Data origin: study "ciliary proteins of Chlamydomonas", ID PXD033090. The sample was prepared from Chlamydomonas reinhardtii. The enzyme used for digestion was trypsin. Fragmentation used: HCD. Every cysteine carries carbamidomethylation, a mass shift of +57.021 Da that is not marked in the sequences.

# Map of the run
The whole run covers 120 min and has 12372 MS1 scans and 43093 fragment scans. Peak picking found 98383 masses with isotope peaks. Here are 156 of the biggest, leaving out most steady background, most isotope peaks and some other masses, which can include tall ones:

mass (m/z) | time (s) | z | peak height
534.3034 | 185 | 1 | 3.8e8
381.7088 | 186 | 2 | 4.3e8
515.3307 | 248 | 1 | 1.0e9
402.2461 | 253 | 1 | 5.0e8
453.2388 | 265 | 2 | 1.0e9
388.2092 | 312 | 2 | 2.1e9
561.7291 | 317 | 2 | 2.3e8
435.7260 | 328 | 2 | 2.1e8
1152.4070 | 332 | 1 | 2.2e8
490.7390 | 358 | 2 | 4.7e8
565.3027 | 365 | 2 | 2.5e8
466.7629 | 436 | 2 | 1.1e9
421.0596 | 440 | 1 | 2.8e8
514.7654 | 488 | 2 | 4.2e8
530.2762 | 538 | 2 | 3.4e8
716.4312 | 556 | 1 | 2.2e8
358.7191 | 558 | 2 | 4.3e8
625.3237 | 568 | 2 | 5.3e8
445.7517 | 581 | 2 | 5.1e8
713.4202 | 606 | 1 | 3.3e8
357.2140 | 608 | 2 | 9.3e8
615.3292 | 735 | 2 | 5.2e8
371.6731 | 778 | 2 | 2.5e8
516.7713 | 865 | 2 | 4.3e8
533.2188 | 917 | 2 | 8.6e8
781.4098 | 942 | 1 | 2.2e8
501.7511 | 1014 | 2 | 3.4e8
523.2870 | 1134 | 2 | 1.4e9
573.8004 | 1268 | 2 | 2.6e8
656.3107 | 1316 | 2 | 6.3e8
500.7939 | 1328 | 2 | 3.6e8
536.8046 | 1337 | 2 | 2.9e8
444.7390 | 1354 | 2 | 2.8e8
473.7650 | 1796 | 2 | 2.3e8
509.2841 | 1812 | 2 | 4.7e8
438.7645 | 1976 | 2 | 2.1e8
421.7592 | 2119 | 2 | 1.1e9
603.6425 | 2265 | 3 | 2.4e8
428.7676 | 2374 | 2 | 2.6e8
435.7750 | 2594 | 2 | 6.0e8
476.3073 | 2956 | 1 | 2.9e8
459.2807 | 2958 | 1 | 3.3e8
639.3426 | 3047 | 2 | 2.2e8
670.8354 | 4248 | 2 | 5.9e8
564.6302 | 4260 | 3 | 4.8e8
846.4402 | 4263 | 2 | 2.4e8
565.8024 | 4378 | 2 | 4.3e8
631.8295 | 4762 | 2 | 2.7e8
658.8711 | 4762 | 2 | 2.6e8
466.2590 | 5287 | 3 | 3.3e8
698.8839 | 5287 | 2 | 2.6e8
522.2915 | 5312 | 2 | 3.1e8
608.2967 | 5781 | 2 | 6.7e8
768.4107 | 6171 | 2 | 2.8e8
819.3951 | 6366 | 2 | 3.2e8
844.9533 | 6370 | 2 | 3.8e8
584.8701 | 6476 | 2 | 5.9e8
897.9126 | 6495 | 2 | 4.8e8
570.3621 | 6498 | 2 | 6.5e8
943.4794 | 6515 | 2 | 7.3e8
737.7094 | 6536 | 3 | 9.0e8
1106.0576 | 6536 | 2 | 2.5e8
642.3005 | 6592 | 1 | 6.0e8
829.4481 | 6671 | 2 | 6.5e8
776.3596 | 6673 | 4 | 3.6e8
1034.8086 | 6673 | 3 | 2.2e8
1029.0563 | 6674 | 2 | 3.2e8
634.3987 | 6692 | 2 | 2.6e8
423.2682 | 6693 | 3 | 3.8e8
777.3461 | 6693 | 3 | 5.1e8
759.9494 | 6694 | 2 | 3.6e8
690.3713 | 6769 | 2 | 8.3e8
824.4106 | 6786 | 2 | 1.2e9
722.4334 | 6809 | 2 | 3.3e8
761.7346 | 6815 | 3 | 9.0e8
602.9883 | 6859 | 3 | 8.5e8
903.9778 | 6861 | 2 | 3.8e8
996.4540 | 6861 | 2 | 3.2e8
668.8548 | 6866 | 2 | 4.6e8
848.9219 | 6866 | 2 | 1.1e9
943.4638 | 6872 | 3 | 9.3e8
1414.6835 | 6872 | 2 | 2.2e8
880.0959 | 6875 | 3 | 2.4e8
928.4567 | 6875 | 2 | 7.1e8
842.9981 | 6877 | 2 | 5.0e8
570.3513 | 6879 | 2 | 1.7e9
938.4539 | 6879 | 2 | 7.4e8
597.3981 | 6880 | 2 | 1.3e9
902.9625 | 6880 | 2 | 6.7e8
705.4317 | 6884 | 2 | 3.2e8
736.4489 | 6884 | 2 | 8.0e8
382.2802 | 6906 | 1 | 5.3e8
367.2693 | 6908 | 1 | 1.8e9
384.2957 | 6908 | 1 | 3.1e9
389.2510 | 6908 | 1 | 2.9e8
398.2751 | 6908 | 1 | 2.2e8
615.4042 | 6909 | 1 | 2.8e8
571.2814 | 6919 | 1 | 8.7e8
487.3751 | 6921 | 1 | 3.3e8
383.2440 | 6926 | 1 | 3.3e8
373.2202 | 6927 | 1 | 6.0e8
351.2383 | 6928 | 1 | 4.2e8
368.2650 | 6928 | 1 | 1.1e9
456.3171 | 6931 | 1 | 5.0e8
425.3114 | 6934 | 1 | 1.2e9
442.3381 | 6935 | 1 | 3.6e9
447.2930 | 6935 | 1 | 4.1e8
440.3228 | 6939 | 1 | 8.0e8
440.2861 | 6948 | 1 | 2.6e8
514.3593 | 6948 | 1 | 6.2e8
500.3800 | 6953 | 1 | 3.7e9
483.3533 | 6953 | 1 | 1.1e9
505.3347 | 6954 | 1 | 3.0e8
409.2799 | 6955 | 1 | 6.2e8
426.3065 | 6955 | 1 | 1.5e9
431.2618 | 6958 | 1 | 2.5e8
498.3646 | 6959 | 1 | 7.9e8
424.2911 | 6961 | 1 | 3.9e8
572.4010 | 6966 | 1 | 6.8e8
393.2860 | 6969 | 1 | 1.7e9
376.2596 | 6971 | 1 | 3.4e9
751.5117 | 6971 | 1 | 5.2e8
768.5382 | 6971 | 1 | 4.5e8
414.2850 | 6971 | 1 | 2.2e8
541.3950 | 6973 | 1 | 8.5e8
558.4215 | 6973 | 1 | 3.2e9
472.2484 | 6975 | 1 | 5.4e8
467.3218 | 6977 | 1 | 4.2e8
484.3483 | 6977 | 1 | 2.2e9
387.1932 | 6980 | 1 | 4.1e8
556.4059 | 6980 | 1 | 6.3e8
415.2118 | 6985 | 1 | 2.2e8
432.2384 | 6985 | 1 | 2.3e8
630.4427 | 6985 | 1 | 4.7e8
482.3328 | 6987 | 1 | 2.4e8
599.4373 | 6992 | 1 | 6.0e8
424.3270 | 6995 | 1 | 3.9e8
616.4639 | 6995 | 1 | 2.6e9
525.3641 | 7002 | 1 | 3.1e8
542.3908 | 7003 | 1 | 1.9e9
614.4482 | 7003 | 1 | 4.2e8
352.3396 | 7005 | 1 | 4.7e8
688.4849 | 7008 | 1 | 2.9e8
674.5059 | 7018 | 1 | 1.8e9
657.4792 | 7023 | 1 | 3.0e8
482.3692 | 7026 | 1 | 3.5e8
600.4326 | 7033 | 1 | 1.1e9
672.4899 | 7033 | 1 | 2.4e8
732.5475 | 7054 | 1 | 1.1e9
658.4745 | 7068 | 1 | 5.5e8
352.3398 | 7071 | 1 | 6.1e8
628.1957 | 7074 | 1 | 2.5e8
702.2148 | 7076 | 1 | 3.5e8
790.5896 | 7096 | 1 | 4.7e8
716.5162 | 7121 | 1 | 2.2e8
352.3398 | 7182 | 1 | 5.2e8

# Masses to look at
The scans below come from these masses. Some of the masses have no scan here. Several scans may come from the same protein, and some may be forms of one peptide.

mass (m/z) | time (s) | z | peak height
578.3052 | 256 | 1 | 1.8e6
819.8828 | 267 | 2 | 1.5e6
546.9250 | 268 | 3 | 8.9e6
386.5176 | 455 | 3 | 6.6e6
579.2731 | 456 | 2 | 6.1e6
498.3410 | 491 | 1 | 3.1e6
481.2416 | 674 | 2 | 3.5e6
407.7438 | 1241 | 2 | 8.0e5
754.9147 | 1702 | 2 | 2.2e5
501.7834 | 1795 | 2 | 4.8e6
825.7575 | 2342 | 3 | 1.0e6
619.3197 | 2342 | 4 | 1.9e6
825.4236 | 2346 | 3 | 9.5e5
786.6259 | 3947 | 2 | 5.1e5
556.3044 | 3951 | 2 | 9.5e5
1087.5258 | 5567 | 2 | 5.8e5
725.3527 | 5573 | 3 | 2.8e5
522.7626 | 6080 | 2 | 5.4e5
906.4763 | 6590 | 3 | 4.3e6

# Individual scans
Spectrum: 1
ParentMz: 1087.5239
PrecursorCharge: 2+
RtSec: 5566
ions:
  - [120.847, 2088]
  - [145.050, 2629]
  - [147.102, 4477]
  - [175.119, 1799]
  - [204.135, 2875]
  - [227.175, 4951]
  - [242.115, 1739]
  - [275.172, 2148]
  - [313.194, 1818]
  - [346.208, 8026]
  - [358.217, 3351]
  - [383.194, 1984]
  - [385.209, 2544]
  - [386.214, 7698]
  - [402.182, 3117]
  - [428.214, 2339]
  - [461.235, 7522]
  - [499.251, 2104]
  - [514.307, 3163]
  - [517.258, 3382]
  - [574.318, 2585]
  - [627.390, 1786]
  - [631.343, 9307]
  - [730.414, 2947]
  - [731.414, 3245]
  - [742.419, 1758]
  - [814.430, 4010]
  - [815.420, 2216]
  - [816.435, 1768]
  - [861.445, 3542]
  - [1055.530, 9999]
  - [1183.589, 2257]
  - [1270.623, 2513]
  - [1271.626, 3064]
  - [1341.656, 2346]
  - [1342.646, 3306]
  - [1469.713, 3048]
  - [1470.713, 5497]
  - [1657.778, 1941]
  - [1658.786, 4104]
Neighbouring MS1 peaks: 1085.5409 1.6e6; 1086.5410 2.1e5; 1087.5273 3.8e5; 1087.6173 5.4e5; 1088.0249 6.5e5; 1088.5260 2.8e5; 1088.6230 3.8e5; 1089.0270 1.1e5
Annotated peaks: 175.119: y1; 242.115: b3-H2O; 385.209: internal SPSL; 386.214: y3; 499.251: b6-H2O; 517.258: b6; 814.430: y7; 1055.530: y10; 1183.589: y12; 1270.623: y13; 1271.626: y13 iso1; 1341.656: y14; 1469.713: y16; 1657.778: b20
Peptide: ASTGTVGMGAASGAPGSPSLMPNR (confidence 90%)
Protein: Fibrocystin-L (CHLRE_07g340450v5, A0A2K3DKH4)

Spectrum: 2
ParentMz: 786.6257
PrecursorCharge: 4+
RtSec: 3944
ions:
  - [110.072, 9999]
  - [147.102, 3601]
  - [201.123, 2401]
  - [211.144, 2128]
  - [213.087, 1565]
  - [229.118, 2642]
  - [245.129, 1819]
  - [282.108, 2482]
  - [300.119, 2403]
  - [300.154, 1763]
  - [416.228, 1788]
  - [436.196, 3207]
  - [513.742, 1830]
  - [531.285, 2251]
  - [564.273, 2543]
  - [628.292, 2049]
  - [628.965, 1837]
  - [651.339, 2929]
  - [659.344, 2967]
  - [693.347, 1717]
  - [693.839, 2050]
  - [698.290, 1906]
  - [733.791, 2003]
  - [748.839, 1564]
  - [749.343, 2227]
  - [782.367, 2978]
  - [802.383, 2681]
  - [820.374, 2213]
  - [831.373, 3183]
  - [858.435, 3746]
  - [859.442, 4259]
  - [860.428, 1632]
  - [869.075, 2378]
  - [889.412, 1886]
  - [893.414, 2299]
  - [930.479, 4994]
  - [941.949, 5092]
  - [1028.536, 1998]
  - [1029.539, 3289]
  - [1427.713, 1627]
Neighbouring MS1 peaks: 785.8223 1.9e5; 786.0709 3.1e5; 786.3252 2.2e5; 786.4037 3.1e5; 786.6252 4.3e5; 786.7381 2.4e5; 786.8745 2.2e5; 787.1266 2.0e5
Annotated peaks: 110.072: imm(H); 201.123: a2; 229.118: b2; 245.129: internal PF; 300.154: b3; 513.742: y10²⁺; 564.273: y6; 628.292: y20³⁺; 651.339: b6; 748.839: y16²⁺; 749.343: y16²⁺ iso1; 802.383: y8; 831.373: y27³⁺; 869.075: y28³⁺; 889.412: y9; 893.414: y19²⁺; 941.949: y20²⁺
Peptide: DLATHLGAEAGSHPFAAGAGGVEHSTHSASSGR as its M+1 isotope (confidence 90%)
Protein: Fibrocystin-L (CHLRE_07g340450v5, A0A2K3DKH4)

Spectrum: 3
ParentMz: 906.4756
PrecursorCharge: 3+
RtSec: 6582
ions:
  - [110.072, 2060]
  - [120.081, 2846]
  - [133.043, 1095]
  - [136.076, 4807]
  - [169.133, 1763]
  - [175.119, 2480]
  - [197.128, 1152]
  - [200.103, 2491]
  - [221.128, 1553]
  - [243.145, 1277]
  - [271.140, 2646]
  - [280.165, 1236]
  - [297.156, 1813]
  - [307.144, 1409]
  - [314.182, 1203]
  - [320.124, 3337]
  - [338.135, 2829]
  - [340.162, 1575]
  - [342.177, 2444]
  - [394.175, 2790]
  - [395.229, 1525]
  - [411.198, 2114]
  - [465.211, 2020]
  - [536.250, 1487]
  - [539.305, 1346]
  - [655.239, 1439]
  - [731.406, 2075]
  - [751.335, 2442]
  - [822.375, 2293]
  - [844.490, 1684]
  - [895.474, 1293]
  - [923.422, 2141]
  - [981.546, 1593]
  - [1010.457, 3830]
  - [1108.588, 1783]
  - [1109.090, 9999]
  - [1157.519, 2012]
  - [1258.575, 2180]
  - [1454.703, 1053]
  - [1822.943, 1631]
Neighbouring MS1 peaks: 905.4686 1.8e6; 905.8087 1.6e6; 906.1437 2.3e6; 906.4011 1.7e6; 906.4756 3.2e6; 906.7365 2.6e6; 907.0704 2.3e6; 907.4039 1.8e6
Annotated peaks: 110.072: imm(H); 175.119: y1; 200.103: b3; 243.145: a4; 271.140: b4; 314.182: a5; 342.177: b5; 539.305: y4; 1108.588: y21²⁺; 1109.090: y21²⁺ iso1
Peptide: AAGAAASPPVTPSAVAVESTNEVVNIHR as its M+2 isotope (confidence 45%); alternatively AAGAAASPPVTPSAVAVESTN[Deamidated]EVVNIHR as its M+1 isotope (confidence 15%)
Protein: Fibrocystin-L (CHLRE_07g340450v5, A0A2K3DKH4), if the peptide is right

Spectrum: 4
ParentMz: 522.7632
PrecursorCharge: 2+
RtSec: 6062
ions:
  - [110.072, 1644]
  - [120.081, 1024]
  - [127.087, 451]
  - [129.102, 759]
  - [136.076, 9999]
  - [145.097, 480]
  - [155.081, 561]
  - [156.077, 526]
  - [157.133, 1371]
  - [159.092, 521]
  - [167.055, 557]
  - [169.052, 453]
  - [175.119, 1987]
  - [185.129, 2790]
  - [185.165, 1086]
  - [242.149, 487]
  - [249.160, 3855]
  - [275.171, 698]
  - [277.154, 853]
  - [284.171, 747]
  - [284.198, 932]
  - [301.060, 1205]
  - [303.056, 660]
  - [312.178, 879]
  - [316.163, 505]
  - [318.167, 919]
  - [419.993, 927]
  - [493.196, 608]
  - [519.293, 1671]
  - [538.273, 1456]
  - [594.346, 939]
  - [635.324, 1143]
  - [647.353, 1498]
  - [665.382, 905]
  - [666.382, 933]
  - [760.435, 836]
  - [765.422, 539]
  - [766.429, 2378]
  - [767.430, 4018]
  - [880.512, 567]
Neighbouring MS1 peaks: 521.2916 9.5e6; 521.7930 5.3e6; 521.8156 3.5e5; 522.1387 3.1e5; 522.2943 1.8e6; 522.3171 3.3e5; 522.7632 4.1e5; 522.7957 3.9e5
Annotated peaks: no ion series assigned
Peptide: unidentified

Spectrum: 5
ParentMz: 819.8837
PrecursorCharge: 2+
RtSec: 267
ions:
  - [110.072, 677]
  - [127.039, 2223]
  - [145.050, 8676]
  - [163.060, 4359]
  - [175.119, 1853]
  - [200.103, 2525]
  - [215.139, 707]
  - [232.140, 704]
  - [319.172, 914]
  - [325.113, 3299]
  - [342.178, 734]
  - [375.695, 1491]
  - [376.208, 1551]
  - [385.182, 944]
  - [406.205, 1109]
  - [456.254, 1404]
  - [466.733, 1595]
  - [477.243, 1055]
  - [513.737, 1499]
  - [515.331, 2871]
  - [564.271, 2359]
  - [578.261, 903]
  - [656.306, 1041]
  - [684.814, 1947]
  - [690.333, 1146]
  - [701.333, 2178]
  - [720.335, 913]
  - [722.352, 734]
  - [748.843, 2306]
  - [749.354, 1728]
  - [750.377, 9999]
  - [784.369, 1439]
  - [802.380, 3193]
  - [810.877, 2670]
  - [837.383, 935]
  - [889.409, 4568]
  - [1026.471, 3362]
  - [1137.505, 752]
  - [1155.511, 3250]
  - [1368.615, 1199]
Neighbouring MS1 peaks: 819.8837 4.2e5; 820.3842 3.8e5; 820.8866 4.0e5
Annotated peaks: 110.072: imm(H); 175.119: y1; 200.103: b3; 232.140: y2; 319.172: y3; 385.182: b6; 406.205: y4; 477.243: y5; 513.737: y10²⁺; 564.271: y6; 578.261: y11²⁺; 656.306: y13²⁺; 684.814: y14²⁺; 701.333: y7; 720.335: y15²⁺; 748.843: y16²⁺; 784.369: y17²⁺; 802.380: y8; 810.877: prec-H2O²⁺; 837.383: b10; 889.409: y9; 1026.471: y10; 1137.505: y11-H2O; 1155.511: y11; 1368.615: y14
Peptide: AAGAGGVEHSTHSASSGR (confidence 99%)
Protein: Fibrocystin-L (CHLRE_07g340450v5, A0A2K3DKH4)

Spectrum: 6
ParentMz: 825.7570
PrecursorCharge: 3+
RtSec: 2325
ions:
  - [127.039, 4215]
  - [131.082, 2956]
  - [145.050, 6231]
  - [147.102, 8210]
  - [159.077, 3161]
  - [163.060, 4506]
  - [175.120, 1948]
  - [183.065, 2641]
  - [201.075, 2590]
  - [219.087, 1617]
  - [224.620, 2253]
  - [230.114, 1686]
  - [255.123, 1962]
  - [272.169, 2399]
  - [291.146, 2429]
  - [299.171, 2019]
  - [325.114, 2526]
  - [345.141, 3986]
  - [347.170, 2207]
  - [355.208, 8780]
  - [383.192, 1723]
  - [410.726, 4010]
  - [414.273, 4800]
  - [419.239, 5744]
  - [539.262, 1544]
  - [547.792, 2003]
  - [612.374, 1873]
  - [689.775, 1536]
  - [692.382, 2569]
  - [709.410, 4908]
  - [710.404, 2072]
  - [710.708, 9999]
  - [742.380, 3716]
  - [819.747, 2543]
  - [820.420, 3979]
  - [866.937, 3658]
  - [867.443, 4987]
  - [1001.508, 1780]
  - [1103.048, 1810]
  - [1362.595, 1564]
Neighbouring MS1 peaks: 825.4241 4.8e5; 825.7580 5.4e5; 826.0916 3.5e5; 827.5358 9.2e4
Annotated peaks: 131.082: a2; 159.077: b2; 175.120: y1; 230.114: b3; 272.169: y2; 345.141: b4; 355.208: y6²⁺; 410.726: y7-NH3²⁺; 419.239: y7²⁺; 539.262: b12-NH3²⁺; 547.792: b12²⁺; 692.382: y6-NH3; 709.410: y6; 742.380: b8; 819.747: prec-NH3³⁺; 866.937: y18²⁺; 867.443: y18²⁺ iso1
Peptide: SAADLGARPPSAGTGAGAEQPPSRPR as its M+1 isotope (confidence 90%)
Protein: Fibrocystin-L (CHLRE_07g340450v5, A0A2K3DKH4)

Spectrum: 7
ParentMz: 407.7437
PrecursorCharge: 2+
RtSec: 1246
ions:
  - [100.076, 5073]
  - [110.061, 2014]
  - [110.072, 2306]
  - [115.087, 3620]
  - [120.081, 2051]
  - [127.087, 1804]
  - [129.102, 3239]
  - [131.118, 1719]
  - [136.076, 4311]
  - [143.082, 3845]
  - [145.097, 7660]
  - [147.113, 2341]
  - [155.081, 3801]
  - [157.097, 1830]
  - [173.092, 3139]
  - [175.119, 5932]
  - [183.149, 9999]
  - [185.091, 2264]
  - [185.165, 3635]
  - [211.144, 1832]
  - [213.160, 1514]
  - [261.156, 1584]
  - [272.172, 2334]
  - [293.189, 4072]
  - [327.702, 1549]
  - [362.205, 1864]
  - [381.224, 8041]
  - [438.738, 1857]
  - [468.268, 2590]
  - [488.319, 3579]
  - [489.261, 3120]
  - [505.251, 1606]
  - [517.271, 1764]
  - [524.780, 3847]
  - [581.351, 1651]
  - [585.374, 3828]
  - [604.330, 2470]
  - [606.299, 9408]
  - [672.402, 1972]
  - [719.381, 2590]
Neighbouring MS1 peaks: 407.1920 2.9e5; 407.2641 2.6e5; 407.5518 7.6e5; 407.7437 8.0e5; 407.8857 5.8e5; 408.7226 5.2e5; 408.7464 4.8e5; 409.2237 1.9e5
Annotated peaks: 115.087: a2; 143.082: b2; 175.119: y1; 293.189: y5²⁺; 327.702: y6-H2O²⁺; 488.319: y4; 585.374: y5; 672.402: y6
Peptide: AASPSLLR (confidence 98%)
Protein: Fibrocystin-L (CHLRE_07g340450v5, A0A2K3DKH4)

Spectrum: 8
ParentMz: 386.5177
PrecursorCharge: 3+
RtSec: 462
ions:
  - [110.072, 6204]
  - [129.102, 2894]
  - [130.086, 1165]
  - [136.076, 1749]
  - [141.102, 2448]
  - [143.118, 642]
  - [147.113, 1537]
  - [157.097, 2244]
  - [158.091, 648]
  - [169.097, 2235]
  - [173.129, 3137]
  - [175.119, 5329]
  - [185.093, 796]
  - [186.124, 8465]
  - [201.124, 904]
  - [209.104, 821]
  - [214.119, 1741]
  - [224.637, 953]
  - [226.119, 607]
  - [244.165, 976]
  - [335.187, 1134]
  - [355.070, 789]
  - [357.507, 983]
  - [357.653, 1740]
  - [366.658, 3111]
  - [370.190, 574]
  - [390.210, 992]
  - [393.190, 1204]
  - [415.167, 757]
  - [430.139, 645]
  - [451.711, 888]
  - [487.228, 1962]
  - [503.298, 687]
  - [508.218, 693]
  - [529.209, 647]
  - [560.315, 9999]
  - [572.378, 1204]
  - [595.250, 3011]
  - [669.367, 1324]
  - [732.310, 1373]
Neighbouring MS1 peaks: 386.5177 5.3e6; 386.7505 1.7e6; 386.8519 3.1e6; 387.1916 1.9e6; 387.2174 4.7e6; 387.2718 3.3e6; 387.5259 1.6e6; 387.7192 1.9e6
Annotated peaks: 110.072: imm(H); 157.097: a2; 158.091: y1-NH3; 175.119: y1; 185.093: b2; 226.119: internal PAG; 357.507: y10³⁺; 357.653: y6-H2O²⁺; 366.658: y6²⁺; 393.190: y3; 451.711: y8²⁺; 487.228: y9²⁺; 508.218: y4; 595.250: y5; 732.310: y6
Peptide: SPAGLHSDSMR (confidence 99%)
Protein: Fibrocystin-L (CHLRE_07g340450v5, A0A2K3DKH4)

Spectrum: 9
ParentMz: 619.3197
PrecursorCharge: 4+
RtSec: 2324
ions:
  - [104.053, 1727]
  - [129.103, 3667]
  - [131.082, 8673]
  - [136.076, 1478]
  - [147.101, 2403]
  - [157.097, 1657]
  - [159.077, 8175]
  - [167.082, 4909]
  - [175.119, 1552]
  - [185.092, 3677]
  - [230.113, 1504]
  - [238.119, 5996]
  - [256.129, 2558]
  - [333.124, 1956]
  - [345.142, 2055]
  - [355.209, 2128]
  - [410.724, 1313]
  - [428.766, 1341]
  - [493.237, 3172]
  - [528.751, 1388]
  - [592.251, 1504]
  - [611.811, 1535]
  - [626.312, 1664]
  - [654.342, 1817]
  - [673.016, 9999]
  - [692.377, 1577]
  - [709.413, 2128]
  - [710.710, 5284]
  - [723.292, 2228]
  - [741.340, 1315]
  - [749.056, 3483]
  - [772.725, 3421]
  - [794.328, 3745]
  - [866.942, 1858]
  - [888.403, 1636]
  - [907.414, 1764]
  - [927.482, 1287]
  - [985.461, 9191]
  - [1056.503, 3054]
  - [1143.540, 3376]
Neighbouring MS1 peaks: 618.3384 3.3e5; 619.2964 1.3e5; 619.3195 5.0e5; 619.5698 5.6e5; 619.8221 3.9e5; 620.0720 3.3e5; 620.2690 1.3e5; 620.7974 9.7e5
Annotated peaks: 131.082: a2; 157.097: internal PS-CO; 159.077: b2; 167.082: internal PS-H2O; 175.119: y1; 185.092: internal PS; 230.113: b3; 238.119: internal PSA-H2O; 256.129: internal PSA; 345.142: b4; 355.209: y6²⁺; 410.724: y7-NH3²⁺; 611.811: y12²⁺; 673.016: y21³⁺; 692.377: y6-NH3; 709.413: y6; 710.710: y22³⁺; 749.056: y23³⁺; 772.725: y24³⁺; 866.942: y18²⁺
Peptide: SAADLGARPPSAGTGAGAEQPPSRPR (confidence 90%)
Protein: Fibrocystin-L (CHLRE_07g340450v5, A0A2K3DKH4)

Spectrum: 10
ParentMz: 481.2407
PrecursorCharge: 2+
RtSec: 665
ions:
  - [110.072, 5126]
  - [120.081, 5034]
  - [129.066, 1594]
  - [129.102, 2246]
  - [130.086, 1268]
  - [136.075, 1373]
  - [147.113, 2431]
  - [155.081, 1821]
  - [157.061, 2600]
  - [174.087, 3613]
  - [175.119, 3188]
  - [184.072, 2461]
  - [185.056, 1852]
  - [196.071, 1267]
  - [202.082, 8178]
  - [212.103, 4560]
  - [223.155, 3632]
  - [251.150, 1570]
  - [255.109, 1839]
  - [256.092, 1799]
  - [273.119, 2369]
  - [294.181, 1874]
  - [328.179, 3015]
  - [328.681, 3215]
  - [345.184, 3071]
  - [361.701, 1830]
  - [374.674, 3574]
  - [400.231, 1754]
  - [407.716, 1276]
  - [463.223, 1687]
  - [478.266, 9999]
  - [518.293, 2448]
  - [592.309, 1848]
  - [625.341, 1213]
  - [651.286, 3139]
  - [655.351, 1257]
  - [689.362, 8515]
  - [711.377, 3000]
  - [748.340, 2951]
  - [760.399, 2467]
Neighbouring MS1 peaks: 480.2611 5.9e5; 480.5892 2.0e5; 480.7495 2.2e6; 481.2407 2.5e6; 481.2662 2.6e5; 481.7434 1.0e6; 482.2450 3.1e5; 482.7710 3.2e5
Annotated peaks: 120.081: imm(F); 129.102: y1-H2O; 130.086: y1-NH3; 147.113: y1; 174.087: a2; 184.072: b2-H2O; 185.056: b2-NH3; 202.082: b2; 212.103: internal PN; 255.109: b3-H2O; 256.092: b3-NH3; 273.119: b3; 294.181: y2; 345.184: y6²⁺; 478.266: y4; 592.309: y5; 689.362: y6; 760.399: y7
Peptide: NSAPNPSFK (confidence 99%)
Protein: Fibrocystin-L (CHLRE_07g340450v5, A0A2K3DKH4)

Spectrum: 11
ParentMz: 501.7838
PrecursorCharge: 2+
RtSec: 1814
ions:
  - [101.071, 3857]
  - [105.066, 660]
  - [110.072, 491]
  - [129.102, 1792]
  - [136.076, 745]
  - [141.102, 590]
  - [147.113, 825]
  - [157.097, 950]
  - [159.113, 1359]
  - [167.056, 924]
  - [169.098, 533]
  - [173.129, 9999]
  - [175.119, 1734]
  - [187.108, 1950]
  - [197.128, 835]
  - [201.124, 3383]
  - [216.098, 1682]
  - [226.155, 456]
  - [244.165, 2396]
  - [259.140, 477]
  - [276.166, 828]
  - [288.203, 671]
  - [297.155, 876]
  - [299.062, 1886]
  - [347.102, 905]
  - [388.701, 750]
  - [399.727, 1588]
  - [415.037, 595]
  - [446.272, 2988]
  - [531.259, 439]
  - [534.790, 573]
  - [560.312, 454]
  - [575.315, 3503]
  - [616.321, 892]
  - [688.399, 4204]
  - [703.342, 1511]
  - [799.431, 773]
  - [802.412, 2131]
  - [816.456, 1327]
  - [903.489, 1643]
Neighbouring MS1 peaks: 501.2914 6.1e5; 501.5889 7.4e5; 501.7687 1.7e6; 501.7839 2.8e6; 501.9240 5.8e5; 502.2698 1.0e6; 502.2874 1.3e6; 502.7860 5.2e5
Annotated peaks: 101.071: imm(Q); 159.113: a2; 169.098: b2-H2O; 175.119: y1; 187.108: b2; 259.140: y2-NH3; 276.166: y2; 297.155: b3-H2O; 399.727: y7-H2O²⁺; 446.272: y4; 575.315: y5; 688.399: y6; 799.431: y7-NH3; 816.456: y7; 903.489: y8
Peptide: VSQLEGLTR (confidence 99%)
Protein: Fibrocystin-L (CHLRE_07g340450v5, A0A2K3DKH4)

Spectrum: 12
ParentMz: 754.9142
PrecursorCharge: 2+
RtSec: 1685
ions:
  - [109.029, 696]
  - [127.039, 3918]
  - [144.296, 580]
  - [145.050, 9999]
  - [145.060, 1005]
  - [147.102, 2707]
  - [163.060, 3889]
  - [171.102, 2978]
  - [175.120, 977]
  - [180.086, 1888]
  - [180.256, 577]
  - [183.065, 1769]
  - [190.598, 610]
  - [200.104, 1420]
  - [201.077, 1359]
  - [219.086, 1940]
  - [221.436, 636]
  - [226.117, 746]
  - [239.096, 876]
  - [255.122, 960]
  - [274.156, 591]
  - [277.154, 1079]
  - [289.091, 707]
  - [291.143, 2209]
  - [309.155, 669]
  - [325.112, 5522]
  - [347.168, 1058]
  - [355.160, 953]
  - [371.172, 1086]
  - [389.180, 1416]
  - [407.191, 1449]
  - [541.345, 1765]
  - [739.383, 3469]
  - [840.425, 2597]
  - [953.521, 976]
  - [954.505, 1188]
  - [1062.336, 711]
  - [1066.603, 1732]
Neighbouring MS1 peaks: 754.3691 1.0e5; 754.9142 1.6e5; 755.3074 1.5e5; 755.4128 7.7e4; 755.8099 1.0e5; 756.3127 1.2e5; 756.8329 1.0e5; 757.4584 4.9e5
Annotated peaks: 175.120: y1; 200.104: b2; 739.383: y7; 840.425: y8; 953.521: y9; 1066.603: y10
Peptide: AQGSVLLTPSHATAR (confidence 90%)
Protein: Uncharacterized protein (CHLRE_03g174800v5, A0A2K3DXC2)

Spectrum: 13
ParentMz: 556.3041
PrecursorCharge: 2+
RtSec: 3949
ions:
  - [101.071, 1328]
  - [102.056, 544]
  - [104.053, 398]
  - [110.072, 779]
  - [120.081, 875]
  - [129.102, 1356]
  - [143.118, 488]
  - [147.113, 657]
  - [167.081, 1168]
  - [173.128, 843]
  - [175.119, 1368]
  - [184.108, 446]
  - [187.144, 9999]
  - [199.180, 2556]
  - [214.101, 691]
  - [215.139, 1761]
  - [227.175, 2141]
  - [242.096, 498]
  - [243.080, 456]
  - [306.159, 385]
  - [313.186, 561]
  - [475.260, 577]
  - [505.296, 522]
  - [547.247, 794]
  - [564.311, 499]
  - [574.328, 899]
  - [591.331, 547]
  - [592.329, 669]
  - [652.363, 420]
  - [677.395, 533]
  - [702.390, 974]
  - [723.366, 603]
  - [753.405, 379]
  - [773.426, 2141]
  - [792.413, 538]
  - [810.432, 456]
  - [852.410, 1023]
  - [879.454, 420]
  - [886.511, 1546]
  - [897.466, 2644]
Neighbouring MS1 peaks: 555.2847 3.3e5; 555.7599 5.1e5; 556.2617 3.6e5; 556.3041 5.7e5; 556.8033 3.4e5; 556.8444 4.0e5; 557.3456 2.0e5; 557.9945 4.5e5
Annotated peaks: 120.081: imm(F); 129.102: y1-H2O; 147.113: y1; 187.144: a2; 215.139: b2; 505.296: y5; 652.363: y6; 753.405: y7; 792.413: y8-H2O; 810.432: y8; 852.410: b9; 879.454: y9-H2O; 897.466: y9
Peptide: TLSGTFSSALK (confidence 99%)
Protein: Uncharacterized protein (CHLRE_16g680300v5, A8J3V5)
Probably mixed in: LLLAQVQATR (2+, m/z 556.84): 175.119: y1; 227.175: b2; 475.260: y4; 574.328: y5; 702.390: y6; 773.426: y7; 886.511: y8

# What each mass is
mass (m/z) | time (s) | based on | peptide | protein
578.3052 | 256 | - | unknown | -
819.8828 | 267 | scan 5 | AAGAGGVEHSTHSASSGR | Fibrocystin-L (A0A2K3DKH4)
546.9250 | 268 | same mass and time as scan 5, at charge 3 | AAGAGGVEHSTHSASSGR | Fibrocystin-L (A0A2K3DKH4)
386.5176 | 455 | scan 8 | SPAGLHSDSMR | Fibrocystin-L (A0A2K3DKH4)
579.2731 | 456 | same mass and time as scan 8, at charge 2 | SPAGLHSDSMR | Fibrocystin-L (A0A2K3DKH4)
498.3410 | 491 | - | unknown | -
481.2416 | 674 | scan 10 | NSAPNPSFK | Fibrocystin-L (A0A2K3DKH4)
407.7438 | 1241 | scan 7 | AASPSLLR | Fibrocystin-L (A0A2K3DKH4)
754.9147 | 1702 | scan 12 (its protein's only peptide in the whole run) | AQGSVLLTPSHATAR | Uncharacterized protein (A0A2K3DXC2) (rests on one peptide)
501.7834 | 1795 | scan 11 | VSQLEGLTR | Fibrocystin-L (A0A2K3DKH4)
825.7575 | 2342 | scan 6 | SAADLGARPPSAGTGAGAEQPPSRPR as its M+1 isotope | Fibrocystin-L (A0A2K3DKH4)
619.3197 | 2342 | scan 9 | SAADLGARPPSAGTGAGAEQPPSRPR | Fibrocystin-L (A0A2K3DKH4)
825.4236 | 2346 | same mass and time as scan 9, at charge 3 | SAADLGARPPSAGTGAGAEQPPSRPR | Fibrocystin-L (A0A2K3DKH4)
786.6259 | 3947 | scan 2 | DLATHLGAEAGSHPFAAGAGGVEHSTHSASSGR as its M+1 isotope | Fibrocystin-L (A0A2K3DKH4)
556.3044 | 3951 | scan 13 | TLSGTFSSALK | Uncharacterized protein (A8J3V5)
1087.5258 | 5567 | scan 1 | ASTGTVGMGAASGAPGSPSLMPNR | Fibrocystin-L (A0A2K3DKH4)
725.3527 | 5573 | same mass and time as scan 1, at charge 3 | ASTGTVGMGAASGAPGSPSLMPNR | Fibrocystin-L (A0A2K3DKH4)
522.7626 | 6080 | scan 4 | unknown | -
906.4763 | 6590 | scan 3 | AAGAAASPPVTPSAVAVESTNEVVNIHR as its M+2 isotope (only a guess) | Fibrocystin-L (A0A2K3DKH4), if the peptide is right

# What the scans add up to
- Scans 1, 2, 5, 6, 7, 8, 9, 10 and 11: 8 peptides of Fibrocystin-L (CHLRE_07g340450v5, A0A2K3DKH4). These scans cover residues 4645-4686, 4688-4696, 4810-4833, 4847-4872, 4894-4901 and 4937-4947 of its 4952 residues. Scan 3 may belong here too.